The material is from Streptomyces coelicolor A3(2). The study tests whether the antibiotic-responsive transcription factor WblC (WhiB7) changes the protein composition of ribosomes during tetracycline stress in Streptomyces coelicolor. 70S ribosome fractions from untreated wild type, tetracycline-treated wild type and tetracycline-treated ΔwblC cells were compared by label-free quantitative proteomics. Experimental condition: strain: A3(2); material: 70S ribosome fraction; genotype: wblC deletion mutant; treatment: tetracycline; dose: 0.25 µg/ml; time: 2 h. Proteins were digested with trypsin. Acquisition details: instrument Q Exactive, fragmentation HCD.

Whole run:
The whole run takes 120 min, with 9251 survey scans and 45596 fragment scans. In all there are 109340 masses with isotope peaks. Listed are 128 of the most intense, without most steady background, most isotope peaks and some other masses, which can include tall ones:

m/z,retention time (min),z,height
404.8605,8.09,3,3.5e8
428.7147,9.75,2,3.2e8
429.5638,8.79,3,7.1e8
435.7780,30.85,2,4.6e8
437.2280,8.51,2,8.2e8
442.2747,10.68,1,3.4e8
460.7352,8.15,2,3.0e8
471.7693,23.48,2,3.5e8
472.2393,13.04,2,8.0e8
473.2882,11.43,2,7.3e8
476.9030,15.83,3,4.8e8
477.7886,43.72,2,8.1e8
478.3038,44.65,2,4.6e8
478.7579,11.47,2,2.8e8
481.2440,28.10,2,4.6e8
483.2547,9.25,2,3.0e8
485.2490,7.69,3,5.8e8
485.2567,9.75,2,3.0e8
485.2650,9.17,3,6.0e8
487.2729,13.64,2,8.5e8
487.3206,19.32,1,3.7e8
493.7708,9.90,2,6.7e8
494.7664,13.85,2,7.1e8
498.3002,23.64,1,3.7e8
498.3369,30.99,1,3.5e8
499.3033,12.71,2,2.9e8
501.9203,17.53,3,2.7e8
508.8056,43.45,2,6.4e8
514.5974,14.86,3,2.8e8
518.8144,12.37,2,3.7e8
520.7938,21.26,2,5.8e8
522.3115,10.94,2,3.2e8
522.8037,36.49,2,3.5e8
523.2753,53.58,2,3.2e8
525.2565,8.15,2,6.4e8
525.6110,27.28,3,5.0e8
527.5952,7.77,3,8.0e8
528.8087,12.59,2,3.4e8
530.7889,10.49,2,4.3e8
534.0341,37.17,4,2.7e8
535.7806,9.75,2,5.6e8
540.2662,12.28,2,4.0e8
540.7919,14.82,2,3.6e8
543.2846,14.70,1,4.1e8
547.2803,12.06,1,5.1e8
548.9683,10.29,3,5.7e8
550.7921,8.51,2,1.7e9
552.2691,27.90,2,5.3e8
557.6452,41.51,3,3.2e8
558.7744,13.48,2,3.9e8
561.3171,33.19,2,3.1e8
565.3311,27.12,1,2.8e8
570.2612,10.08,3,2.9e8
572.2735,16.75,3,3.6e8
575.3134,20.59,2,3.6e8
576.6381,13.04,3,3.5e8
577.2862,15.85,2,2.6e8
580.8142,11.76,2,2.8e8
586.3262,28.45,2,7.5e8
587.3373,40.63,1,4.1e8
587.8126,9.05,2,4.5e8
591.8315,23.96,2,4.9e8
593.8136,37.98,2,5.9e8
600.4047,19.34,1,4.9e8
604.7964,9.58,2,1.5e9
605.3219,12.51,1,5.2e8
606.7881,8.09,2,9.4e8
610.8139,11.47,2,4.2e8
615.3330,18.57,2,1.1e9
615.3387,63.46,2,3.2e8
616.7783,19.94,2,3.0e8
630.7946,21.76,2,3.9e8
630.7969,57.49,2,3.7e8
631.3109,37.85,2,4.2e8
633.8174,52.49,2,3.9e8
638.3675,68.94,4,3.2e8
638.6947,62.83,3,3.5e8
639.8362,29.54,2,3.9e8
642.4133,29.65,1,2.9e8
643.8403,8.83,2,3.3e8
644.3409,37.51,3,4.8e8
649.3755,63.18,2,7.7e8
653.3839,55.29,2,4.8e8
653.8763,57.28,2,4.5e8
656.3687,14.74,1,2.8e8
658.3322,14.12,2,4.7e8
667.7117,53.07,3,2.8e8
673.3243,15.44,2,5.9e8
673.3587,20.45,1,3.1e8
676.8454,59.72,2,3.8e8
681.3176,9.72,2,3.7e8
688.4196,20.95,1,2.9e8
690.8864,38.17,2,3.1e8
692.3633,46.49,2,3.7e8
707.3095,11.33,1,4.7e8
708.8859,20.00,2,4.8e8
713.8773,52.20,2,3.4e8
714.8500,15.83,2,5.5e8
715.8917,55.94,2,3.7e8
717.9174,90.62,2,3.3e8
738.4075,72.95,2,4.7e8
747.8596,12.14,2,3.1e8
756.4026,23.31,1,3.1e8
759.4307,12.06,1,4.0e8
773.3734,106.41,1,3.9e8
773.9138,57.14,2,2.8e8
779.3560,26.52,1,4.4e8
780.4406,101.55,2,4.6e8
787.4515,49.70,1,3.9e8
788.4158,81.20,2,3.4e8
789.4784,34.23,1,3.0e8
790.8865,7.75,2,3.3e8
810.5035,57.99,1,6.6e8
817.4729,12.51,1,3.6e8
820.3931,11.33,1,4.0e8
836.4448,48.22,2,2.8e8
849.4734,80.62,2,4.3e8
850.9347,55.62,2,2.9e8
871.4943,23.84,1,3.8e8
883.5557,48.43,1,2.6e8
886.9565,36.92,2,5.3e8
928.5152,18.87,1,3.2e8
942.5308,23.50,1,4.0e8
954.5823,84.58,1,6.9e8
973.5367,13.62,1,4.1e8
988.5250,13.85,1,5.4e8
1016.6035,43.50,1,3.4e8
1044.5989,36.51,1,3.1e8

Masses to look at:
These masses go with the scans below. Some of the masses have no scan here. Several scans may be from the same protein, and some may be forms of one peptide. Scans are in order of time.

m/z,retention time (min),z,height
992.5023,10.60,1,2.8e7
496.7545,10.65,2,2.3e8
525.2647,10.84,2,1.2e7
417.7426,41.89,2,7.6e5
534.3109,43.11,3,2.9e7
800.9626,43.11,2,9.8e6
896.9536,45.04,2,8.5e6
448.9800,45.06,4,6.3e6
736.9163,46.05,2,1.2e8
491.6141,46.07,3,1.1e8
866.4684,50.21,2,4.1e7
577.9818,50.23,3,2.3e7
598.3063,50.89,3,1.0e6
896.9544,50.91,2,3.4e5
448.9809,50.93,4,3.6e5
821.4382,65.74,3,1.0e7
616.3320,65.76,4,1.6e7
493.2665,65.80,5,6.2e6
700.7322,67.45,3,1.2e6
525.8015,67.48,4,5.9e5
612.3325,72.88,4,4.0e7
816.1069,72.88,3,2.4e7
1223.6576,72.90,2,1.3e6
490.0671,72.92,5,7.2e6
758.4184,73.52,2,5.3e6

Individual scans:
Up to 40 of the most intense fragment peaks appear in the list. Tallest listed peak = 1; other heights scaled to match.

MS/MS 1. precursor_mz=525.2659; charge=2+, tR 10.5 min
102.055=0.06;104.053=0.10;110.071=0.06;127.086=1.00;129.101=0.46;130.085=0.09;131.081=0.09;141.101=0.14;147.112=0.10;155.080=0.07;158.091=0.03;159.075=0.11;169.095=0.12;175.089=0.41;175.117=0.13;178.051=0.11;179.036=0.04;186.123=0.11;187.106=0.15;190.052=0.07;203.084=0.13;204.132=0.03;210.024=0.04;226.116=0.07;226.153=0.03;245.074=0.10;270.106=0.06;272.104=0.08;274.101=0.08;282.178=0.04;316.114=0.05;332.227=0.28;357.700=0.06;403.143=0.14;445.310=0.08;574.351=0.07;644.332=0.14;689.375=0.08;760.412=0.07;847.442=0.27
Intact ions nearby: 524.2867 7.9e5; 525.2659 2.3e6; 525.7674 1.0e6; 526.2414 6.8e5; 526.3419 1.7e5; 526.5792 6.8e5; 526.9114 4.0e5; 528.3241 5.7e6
Labelled peaks:
147.112 → y1 +K
332.227 → y2 +K(cam)
445.310 → y3 +I
574.351 → y4 +E
689.375 → y5 +D
760.412 → y6 +A
847.442 → y7 +S
203.084 → b2 +AM
129.101 → y1-H2O
130.085 → y1-NH3
272.104 → b3-H2O
175.089 → a2
274.101 → internal SAD
316.114 → internal ADE
403.143 → internal SADE
102.055 → imm(E)
104.053 → imm(M)
Peptide: AMSADEIK(cam)K, probability 0.75; or anything else, probability 0.25
From: Large ribosomal subunit protein uL10 (rplJ, P41103), if the peptide is right

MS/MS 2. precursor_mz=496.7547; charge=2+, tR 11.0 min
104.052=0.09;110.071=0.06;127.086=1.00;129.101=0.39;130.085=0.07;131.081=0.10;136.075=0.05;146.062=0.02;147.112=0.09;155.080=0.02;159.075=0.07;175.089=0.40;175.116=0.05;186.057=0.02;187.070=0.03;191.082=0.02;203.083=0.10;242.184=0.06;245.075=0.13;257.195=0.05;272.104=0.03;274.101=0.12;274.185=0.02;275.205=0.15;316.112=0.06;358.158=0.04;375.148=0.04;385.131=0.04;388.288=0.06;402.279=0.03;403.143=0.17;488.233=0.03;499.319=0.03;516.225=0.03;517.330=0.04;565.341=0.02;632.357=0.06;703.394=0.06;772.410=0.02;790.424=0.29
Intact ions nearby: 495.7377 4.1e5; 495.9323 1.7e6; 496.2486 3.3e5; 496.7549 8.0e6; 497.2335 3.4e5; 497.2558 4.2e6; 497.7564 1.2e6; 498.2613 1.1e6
Labelled peaks:
147.112 → y1 +K
275.205 → y2 +K
388.288 → y3 +I
517.330 → y4 +E
632.357 → y5 +D
703.394 → y6 +A
790.424 → y7 +S
203.083 → b2 +AM
129.101 → y1-H2O
130.085 → y1-NH3
257.195 → y2-H2O
499.319 → y4-H2O
772.410 → y7-H2O
272.104 → b3-H2O
175.089 → a2
274.101 → internal SAD
316.112 → internal ADE
358.158 → internal DEI
403.143 → internal SADE
104.052 → imm(M)
Peptide: AMSADEIKK, probability 0.99
From: Large ribosomal subunit protein uL10 (rplJ, P41103)

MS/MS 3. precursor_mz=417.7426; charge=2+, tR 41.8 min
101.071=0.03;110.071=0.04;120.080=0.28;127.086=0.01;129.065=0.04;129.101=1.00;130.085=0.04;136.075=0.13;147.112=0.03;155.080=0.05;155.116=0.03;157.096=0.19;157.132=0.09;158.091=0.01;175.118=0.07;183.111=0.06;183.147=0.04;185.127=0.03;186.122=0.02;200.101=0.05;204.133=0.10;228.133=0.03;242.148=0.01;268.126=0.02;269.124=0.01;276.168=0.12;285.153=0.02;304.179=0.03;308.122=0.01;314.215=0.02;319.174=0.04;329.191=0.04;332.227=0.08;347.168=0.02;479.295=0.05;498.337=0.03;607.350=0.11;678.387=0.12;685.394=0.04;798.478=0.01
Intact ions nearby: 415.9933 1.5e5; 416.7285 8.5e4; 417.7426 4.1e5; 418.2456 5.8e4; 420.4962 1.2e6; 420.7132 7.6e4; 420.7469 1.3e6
Labelled peaks:
147.112 → y1 +K
204.133 → y2 +G
332.227 → y3 +K
479.295 → y4 +F
607.350 → y6 +GA
304.179 → y6 2+
678.387 → y7 +A
157.096 → b1 +(carb)-L
228.133 → b2 +A
285.153 → b3 +G
130.085 → y1-NH3
186.122 → y2-H2O
314.215 → y3-H2O
129.101 → a1
101.071 → internal AG-CO
129.065 → internal AG
200.101 → internal AGA
276.168 → internal FK
347.168 → internal AGAF
120.080 → imm(F)
Peptide: (carb)-LAGAFKGK, probability 0.90
From: Large ribosomal subunit protein uL10 (rplJ, P41103)

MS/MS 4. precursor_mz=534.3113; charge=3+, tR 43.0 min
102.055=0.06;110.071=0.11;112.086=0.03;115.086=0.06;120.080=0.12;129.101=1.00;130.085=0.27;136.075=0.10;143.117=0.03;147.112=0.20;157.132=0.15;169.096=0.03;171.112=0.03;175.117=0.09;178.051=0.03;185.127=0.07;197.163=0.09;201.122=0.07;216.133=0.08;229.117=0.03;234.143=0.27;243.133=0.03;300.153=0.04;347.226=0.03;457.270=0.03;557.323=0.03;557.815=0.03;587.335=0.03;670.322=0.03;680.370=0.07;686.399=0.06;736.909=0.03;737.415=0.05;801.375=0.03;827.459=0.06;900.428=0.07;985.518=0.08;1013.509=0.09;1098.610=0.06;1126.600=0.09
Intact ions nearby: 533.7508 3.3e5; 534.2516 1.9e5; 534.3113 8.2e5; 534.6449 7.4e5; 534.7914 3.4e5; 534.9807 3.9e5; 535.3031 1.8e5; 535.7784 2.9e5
Labelled peaks:
147.112 → y1 +K
234.143 → y2 +S
347.226 → y3 +L
587.335 → y10 2+
680.370 → y12 2+ +AD
736.909 → y13 2+ +L
129.101 → y1-H2O
130.085 → y1-NH3
216.133 → y2-H2O
457.270 → y8-H2O 2+
300.153 → internal LAD
102.055 → imm(E)
112.086 → imm(R-NH3)
Peptide: KLADLESREVLLSK, probability 0.90
From: Large ribosomal subunit protein uL10 (rplJ, P41103)

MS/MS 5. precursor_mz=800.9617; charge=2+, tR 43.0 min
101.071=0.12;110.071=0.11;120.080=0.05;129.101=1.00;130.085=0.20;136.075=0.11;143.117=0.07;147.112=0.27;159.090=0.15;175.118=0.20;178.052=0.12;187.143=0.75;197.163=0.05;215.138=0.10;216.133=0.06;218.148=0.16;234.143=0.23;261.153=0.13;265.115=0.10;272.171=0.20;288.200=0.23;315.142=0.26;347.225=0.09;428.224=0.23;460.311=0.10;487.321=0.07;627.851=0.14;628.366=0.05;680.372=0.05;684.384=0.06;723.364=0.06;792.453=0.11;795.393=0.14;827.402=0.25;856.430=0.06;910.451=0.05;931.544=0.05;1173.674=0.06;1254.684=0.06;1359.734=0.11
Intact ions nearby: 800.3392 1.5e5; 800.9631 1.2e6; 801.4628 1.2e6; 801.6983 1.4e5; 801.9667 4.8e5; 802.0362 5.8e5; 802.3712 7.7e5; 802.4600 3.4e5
The same neutral mass as scan 4, at another charge and at about the same time. Recurring here: scan 4's y1, y2, y3 and y12 2+.
Labelled peaks:
147.112 → y1 +K
234.143 → y2 +S
347.225 → y3 +L
460.311 → y4 +L
931.544 → y8
1173.674 → y10 +LE
1359.734 → y12 +AD
680.372 → y12 2+
1254.684 → b11
627.851 → b11 2+
684.384 → b12 2+ +L
129.101 → y1-H2O
130.085 → y1-NH3
216.133 → y2-H2O
792.453 → parent-NH3 2+
Peptide: KLADLESREVLLSK, probability 0.99
From: Large ribosomal subunit protein uL10 (rplJ, P41103)

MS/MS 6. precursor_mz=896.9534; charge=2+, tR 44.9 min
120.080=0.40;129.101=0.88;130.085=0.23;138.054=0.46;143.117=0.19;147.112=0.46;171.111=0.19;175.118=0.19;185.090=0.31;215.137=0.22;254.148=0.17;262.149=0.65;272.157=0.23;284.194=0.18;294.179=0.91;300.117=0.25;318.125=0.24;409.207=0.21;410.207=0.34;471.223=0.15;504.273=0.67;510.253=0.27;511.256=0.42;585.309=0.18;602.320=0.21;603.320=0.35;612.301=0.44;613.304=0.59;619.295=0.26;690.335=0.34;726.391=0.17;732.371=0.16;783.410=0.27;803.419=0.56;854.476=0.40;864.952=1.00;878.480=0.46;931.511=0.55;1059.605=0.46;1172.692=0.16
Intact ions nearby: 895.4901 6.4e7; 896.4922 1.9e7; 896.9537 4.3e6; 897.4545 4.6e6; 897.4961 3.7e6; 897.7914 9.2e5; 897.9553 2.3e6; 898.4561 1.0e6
Labelled peaks:
175.118 → y1 +R
262.149 → y2 +S
504.273 → y4 +LE
619.295 → y5 +D
690.335 → y6 +A
803.419 → y7 +L
931.511 → y8 +K
1059.605 → y9 +K
1172.692 → y10 +I
864.952 → parent-CH4SO 2+
Peptide: AM(ox)SADEIKKLADLESR, probability 0.99
From: Large ribosomal subunit protein uL10 (rplJ, P41103)

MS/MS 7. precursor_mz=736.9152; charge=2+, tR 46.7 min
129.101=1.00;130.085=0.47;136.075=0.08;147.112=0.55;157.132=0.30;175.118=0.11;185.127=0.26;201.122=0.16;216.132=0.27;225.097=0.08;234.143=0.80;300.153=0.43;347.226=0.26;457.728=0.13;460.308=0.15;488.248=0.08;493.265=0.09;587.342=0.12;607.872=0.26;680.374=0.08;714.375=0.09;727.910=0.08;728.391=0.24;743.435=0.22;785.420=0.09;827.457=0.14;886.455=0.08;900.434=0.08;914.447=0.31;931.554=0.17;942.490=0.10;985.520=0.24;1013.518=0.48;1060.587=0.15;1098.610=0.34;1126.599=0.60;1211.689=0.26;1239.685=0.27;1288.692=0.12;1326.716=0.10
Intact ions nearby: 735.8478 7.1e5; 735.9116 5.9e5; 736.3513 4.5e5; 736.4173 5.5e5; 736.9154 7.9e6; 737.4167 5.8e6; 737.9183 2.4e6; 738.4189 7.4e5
Relative to scan 5, this peptide measures about 128.09 Da lighter. The peaks in common include that scan's y1, y2, y3, y4, y8 and y12 2+. Moved by the same mass: that scan's b11 to 1126.599 (b10 here).
Labelled peaks:
147.112 → y1 +K
234.143 → y2 +S
347.226 → y3 +L
460.308 → y4 +L
931.554 → y8
1060.587 → y9 +E
587.342 → y10 2+ +L
1288.692 → y11 +D
680.374 → y12 2+ +A
185.127 → b2 +LA
300.153 → b3 +D
914.447 → b8
457.728 → b8 2+
1013.518 → b9 +V
1126.599 → b10 +L
1239.685 → b11 +L
1326.716 → b12 +S
129.101 → y1-H2O
130.085 → y1-NH3
216.132 → y2-H2O
157.132 → a2
886.455 → a8
985.520 → a9
1098.610 → a10
1211.689 → a11
727.910 → parent-H2O 2+
201.122 → internal LS
Peptide: LADLESREVLLSK, probability 0.99
From: Large ribosomal subunit protein uL10 (rplJ, P41103)

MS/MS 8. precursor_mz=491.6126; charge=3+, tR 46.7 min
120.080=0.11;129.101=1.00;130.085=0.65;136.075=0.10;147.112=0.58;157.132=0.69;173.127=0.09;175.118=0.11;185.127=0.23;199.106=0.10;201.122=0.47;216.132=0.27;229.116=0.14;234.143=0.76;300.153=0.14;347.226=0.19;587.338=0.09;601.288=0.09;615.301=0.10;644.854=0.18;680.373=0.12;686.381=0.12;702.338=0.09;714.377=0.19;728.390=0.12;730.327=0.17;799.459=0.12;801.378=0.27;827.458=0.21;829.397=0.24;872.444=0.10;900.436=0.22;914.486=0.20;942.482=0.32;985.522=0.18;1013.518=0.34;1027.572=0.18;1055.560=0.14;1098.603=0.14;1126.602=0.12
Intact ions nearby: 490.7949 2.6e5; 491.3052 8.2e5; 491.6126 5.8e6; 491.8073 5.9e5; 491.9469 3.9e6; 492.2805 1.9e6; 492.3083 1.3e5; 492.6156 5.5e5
The same neutral mass as scan 7, at another charge and at about the same time. Recurring here: scan 7's b3, b9, b10, y1, y2, y3, y10 2+ and y12 2+.
Labelled peaks:
147.112 → y1 +K
234.143 → y2 +S
347.226 → y3 +L
587.338 → y10 2+
644.854 → y11 2+ +D
680.373 → y12 2+ +A
185.127 → b2 +LA
300.153 → b3 +D
1013.518 → b9
1126.602 → b10 +L
129.101 → y1-H2O
130.085 → y1-NH3
216.132 → y2-H2O
157.132 → a2
985.522 → a9
1098.603 → a10
173.127 → internal LS-CO
201.122 → internal LS
229.116 → internal DL
Peptide: LADLESREVLLSK, probability 0.99
From: Large ribosomal subunit protein uL10 (rplJ, P41103)

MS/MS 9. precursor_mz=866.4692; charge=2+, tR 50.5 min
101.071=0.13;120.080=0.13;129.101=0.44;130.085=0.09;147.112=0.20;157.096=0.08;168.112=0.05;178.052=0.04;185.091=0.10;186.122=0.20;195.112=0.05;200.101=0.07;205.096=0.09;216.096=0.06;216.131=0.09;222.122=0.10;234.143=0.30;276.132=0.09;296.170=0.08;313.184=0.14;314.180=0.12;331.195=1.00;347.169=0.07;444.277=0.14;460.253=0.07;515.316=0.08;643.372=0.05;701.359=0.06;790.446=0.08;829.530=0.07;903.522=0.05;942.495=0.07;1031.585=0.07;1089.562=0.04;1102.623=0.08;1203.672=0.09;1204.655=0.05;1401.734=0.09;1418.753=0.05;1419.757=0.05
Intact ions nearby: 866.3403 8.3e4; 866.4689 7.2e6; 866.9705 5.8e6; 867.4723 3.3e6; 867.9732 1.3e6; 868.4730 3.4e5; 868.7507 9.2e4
Labelled peaks:
147.112 → y1 +K
234.143 → y2 +S
331.195 → y3 +P
444.277 → y4 +L
515.316 → y5 +A
643.372 → y6 +Q
790.446 → y7 +F
903.522 → y8 +L
1031.585 → y9 +Q
1102.623 → y10 +A
1203.672 → y11 +T
1418.753 → y13 +SQ
186.122 → b2 +GK
314.180 → b3 +Q
701.359 → b7
942.495 → b9 +QL
1089.562 → b10 +F
1401.734 → b13 +QAL
129.101 → y1-H2O
130.085 → y1-NH3
216.131 → y2-H2O
313.184 → y3-H2O
168.112 → b2-H2O
296.170 → b3-H2O
157.096 → internal PS-CO
185.091 → internal PS
200.101 → internal AQ
216.096 → internal QS
276.132 → internal FQ
347.169 → internal FQA
460.253 → internal AQLF
101.071 → imm(Q)
120.080 → imm(F)
1419.757 → y13 iso1
Peptide: GKQSQTAQLFQALPSK, probability 0.99
From: Large ribosomal subunit protein uL10 (rplJ, P41103)

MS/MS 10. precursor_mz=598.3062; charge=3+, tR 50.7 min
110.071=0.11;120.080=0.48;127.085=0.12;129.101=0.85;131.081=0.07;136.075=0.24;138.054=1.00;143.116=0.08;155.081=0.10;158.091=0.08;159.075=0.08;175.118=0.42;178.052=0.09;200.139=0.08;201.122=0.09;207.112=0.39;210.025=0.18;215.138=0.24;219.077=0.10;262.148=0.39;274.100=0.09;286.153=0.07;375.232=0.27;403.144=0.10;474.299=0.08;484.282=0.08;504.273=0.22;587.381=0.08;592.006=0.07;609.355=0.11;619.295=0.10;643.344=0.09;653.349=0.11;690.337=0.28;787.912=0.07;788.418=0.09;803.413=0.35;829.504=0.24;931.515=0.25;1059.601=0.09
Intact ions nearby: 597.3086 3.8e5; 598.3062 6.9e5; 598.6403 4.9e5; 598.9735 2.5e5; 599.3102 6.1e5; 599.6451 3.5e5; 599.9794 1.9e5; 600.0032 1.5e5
The same neutral mass as scan 6, at another charge, but 6 min later. The peaks in common include that scan's y1, y2, y4, y5, y6, y7, y8 and y9.
Labelled peaks:
175.118 → y1 +R
262.148 → y2 +S
504.273 → y4 +LE
619.295 → y5 +D
690.337 → y6 +A
803.413 → y7 +L
931.515 → y8 +K
1059.601 → y9 +K
787.912 → y14 2+
219.077 → b2 +AM(ox)
158.091 → y1-NH3
155.081 → b2-CH4SO
274.100 → internal SAD
403.144 → internal SADE
788.418 → y14 2+ iso1
Peptide: AM(ox)SADEIKKLADLESR, probability 0.99
From: Large ribosomal subunit protein uL10 (rplJ, P41103)

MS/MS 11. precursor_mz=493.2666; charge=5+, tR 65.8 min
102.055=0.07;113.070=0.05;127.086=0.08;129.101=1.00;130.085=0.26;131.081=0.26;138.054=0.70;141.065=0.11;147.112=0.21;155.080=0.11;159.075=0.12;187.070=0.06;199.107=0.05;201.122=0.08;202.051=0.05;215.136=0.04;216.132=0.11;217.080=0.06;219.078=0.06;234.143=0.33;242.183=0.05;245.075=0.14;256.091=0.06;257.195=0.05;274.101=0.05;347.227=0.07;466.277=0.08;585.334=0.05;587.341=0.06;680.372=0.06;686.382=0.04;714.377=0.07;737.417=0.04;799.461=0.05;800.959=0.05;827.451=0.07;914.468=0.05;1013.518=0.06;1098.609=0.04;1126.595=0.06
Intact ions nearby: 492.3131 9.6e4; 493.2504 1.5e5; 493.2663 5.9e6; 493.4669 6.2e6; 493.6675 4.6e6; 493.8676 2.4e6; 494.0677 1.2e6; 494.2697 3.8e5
Against scan 4, this peptide measures about 861.38 Da heavier. The peaks in common include scan 4's y1, y2, y3, y10 2+ and y12 2+.
Labelled peaks:
147.112 → y1 +K
234.143 → y2 +S
347.227 → y3 +L
466.277 → y8 2+
587.341 → y10 2+ +LE
680.372 → y12 2+ +AD
800.959 → y14 2+ +KL
219.078 → b2 +AM(ox)
129.101 → y1-H2O
130.085 → y1-NH3
216.132 → y2-H2O
155.080 → b2-CH4SO
256.091 → internal SAD-H2O
274.101 → internal SAD
102.055 → imm(E)
Peptide: AM(ox)SADEIKKLADLESREVLLSK, probability 0.90
From: Large ribosomal subunit protein uL10 (rplJ, P41103)

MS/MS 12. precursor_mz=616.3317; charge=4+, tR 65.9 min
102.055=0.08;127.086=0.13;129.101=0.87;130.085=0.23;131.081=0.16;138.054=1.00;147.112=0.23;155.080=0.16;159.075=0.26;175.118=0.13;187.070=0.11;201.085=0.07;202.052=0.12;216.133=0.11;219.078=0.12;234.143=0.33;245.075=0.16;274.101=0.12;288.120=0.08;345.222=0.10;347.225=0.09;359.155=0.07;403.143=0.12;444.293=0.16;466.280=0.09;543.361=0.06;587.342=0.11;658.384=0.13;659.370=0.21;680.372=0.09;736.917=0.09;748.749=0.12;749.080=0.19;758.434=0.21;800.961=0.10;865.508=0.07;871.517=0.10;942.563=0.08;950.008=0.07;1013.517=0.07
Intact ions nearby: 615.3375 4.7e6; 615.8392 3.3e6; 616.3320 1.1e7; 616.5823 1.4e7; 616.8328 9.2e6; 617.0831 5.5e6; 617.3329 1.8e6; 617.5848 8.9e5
The same neutral mass as scan 11, in a different charge state and at about the same time. The peaks in common include that scan's b2, y1, y2, y3, y8 2+, y10 2+, y12 2+ and y14 2+.
Labelled peaks:
147.112 → y1 +K
234.143 → y2 +S
347.225 → y3 +L
466.280 → y8 2+
587.342 → y10 2+ +LE
680.372 → y12 2+ +AD
736.917 → y13 2+ +L
800.961 → y14 2+ +K
748.749 → y20 3+
219.078 → b2 +AM(ox)
129.101 → y1-H2O
130.085 → y1-NH3
216.133 → y2-H2O
155.080 → b2-CH4SO
274.101 → internal SAD
403.143 → internal SADE
102.055 → imm(E)
749.080 → y20 3+ iso1
Peptide: AM(ox)SADEIKKLADLESREVLLSK, probability 0.90
From: Large ribosomal subunit protein uL10 (rplJ, P41103)

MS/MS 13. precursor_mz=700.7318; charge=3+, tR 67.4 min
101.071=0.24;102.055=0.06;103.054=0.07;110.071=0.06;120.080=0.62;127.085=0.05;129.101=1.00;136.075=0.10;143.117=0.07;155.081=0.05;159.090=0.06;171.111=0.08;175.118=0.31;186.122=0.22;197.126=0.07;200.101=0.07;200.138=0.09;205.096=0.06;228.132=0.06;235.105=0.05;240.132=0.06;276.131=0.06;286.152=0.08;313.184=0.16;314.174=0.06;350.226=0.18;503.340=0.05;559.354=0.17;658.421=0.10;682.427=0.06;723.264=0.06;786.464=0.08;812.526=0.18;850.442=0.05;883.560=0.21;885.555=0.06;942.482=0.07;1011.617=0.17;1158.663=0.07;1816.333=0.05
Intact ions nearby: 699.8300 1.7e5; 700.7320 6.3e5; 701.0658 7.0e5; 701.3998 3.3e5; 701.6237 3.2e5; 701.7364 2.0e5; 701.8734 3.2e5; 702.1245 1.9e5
Compared with scan 9, the neutral mass is about 368.25 Da heavier. The peaks in common include scan 9's b2, b3 and b9. Shifted by that mass: scan 9's y4 to 812.526 (y7 here), y5 to 883.560 (y8 here), y6 to 1011.617 (y9 here).
Labelled peaks:
175.118 → y1 +R
350.226 → y6 2+
812.526 → y7 +L
883.560 → y8 +A
1011.617 → y9 +Q
786.464 → y14 2+
186.122 → b2 +GK
314.174 → b3 +Q
942.482 → b9
682.427 → y6-NH3
313.184 → internal AQL
101.071 → imm(Q)
120.080 → imm(F)
Peptide: GKQSQTAQLFQALPSKLVR, probability 0.90
From: Large ribosomal subunit protein uL10 (rplJ, P41103)

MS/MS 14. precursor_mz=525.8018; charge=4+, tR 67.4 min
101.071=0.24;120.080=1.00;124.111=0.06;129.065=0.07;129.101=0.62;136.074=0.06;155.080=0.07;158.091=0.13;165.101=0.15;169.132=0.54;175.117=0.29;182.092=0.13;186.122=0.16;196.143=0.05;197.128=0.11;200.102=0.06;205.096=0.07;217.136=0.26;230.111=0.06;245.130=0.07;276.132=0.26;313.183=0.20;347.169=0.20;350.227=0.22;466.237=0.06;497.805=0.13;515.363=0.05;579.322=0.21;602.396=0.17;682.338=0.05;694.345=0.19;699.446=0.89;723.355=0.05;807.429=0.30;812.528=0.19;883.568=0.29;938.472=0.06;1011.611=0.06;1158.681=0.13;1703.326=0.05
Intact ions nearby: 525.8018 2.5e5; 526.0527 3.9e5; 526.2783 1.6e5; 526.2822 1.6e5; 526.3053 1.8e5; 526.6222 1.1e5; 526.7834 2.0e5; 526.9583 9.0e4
Same neutral mass as scan 13, at another charge and at about the same time. The peaks in common include that scan's b2, y1, y6 2+, y7 and y8.
Labelled peaks:
175.117 → y1 +R
515.363 → y4 +KLV
602.396 → y5 +S
699.446 → y6 +P
350.227 → y6 2+
812.528 → y7 +L
883.568 → y8 +A
1158.681 → y10 +FQ
186.122 → b2 +GK
158.091 → y1-NH3
497.805 → y9-NH3 2+
200.102 → internal AQ
230.111 → internal QT
276.132 → internal FQ
313.183 → internal AQL
347.169 → internal FQA
101.071 → imm(Q)
120.080 → imm(F)
Peptide: GKQSQTAQLFQALPSKLVR, probability 0.99
From: Large ribosomal subunit protein uL10 (rplJ, P41103)
Likely also present: LMLDIAGYR [z=2] - b2 245.130, y4 466.237, y5 579.322, y6 694.345, y7 807.429, y8 938.472

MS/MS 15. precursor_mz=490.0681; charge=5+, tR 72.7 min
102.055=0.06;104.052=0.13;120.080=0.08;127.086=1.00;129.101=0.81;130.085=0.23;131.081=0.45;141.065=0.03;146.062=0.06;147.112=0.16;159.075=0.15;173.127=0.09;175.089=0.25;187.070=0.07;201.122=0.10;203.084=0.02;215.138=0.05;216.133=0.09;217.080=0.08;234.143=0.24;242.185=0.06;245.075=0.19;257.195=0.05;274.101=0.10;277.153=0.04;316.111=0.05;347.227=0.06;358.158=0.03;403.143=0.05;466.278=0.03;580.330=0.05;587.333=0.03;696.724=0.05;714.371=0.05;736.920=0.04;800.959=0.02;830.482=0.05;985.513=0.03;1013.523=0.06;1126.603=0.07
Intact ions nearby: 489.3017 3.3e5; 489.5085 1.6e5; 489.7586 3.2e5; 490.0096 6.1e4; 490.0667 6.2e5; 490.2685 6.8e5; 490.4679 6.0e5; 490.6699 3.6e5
Compared with scan 11, the neutral mass is about 15.99 Da lighter. The peaks in common include scan 11's y1, y2, y3, y8 2+ and y14 2+. Shifted by that mass: that scan's b2 to 203.084.
Labelled peaks:
147.112 → y1 +K
234.143 → y2 +S
347.227 → y3 +L
466.278 → y8 2+
736.920 → y13 2+
800.959 → y14 2+ +K
203.084 → b2 +AM
129.101 → y1-H2O
130.085 → y1-NH3
216.133 → y2-H2O
175.089 → a2
274.101 → internal SAD
316.111 → internal ADE
358.158 → internal DEI
403.143 → internal SADE
102.055 → imm(E)
104.052 → imm(M)
Peptide: AMSADEIKKLADLESREVLLSK, probability 0.90
From: Large ribosomal subunit protein uL10 (rplJ, P41103)

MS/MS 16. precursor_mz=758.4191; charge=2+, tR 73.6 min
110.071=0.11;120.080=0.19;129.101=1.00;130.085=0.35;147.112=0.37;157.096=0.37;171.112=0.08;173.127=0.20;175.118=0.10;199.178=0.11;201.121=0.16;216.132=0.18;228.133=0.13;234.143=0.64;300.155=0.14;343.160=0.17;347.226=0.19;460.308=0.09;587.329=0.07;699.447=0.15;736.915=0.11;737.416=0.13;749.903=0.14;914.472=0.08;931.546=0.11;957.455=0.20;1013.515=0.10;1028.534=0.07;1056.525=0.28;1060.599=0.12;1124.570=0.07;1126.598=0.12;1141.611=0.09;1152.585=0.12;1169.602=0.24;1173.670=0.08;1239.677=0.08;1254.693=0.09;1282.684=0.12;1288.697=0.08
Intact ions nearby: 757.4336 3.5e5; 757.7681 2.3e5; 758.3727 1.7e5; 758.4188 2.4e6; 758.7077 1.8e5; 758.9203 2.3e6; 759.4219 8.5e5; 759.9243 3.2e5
Against scan 8, the neutral mass is about 43.01 Da heavier. Shared peaks include scan 8's y1, y2 and y3. Shifted by that mass: scan 8's b2 to 228.133, b3 to 343.160, b9 to 1056.525, b10 to 1169.602.
Labelled peaks:
147.112 → y1 +K
234.143 → y2 +S
347.226 → y3 +L
460.308 → y4 +L
931.546 → y8
1060.599 → y9 +E
1173.670 → y10 +L
1288.697 → y11 +D
157.096 → b1 +(carb)-L
228.133 → b2 +A
343.160 → b3 +D
957.455 → b8
1056.525 → b9 +V
1169.602 → b10 +L
1282.684 → b11 +L
130.085 → y1-NH3
216.132 → y2-H2O
1152.585 → b10-NH3
129.101 → a1
1028.534 → a9
1141.611 → a10
1254.693 → a11
749.903 → parent-NH3 2+
173.127 → internal LS-CO
201.121 → internal LS
300.155 → internal ADL
Peptide: (carb)-LADLESREVLLSK, probability 0.85; or anything else, probability 0.15
From: Large ribosomal subunit protein uL10 (rplJ, P41103)

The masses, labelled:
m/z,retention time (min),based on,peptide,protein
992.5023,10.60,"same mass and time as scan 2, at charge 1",AMSADEIKK,rplJ
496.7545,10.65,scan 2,AMSADEIKK,rplJ
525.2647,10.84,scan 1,AMSADEIK(cam)K (uncertain),"rplJ, if the peptide is right"
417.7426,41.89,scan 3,(carb)-LAGAFKGK,rplJ
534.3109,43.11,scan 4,KLADLESREVLLSK,rplJ
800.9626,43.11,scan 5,KLADLESREVLLSK,rplJ
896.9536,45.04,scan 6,AM(ox)SADEIKKLADLESR,rplJ
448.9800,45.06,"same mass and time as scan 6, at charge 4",AM(ox)SADEIKKLADLESR,rplJ
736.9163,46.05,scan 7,LADLESREVLLSK,rplJ
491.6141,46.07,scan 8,LADLESREVLLSK,rplJ
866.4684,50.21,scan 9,GKQSQTAQLFQALPSK,rplJ
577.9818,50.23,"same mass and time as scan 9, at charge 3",GKQSQTAQLFQALPSK,rplJ
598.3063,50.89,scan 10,AM(ox)SADEIKKLADLESR,rplJ
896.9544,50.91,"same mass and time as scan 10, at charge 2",AM(ox)SADEIKKLADLESR,rplJ
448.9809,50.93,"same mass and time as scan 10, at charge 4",AM(ox)SADEIKKLADLESR,rplJ
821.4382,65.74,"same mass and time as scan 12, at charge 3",AM(ox)SADEIKKLADLESREVLLSK,rplJ
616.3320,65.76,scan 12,AM(ox)SADEIKKLADLESREVLLSK,rplJ
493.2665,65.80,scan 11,AM(ox)SADEIKKLADLESREVLLSK,rplJ
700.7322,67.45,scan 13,GKQSQTAQLFQALPSKLVR,rplJ
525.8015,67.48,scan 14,GKQSQTAQLFQALPSKLVR,rplJ
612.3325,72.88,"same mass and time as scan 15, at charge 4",AMSADEIKKLADLESREVLLSK,rplJ
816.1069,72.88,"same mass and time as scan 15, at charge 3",AMSADEIKKLADLESREVLLSK,rplJ
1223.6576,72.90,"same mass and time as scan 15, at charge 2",AMSADEIKKLADLESREVLLSK,rplJ
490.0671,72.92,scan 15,AMSADEIKKLADLESREVLLSK,rplJ
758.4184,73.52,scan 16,(carb)-LADLESREVLLSK,rplJ

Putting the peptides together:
- Scans 2, 3, 4, 5, 6, 7, 8, 9, 10, 11, 12, 13, 14, 15 and 16: 8 peptides of Large ribosomal subunit protein uL10 (rplJ, P41103). These scans cover residues 114-160 of its 176 residues. Scan 1 may belong here too.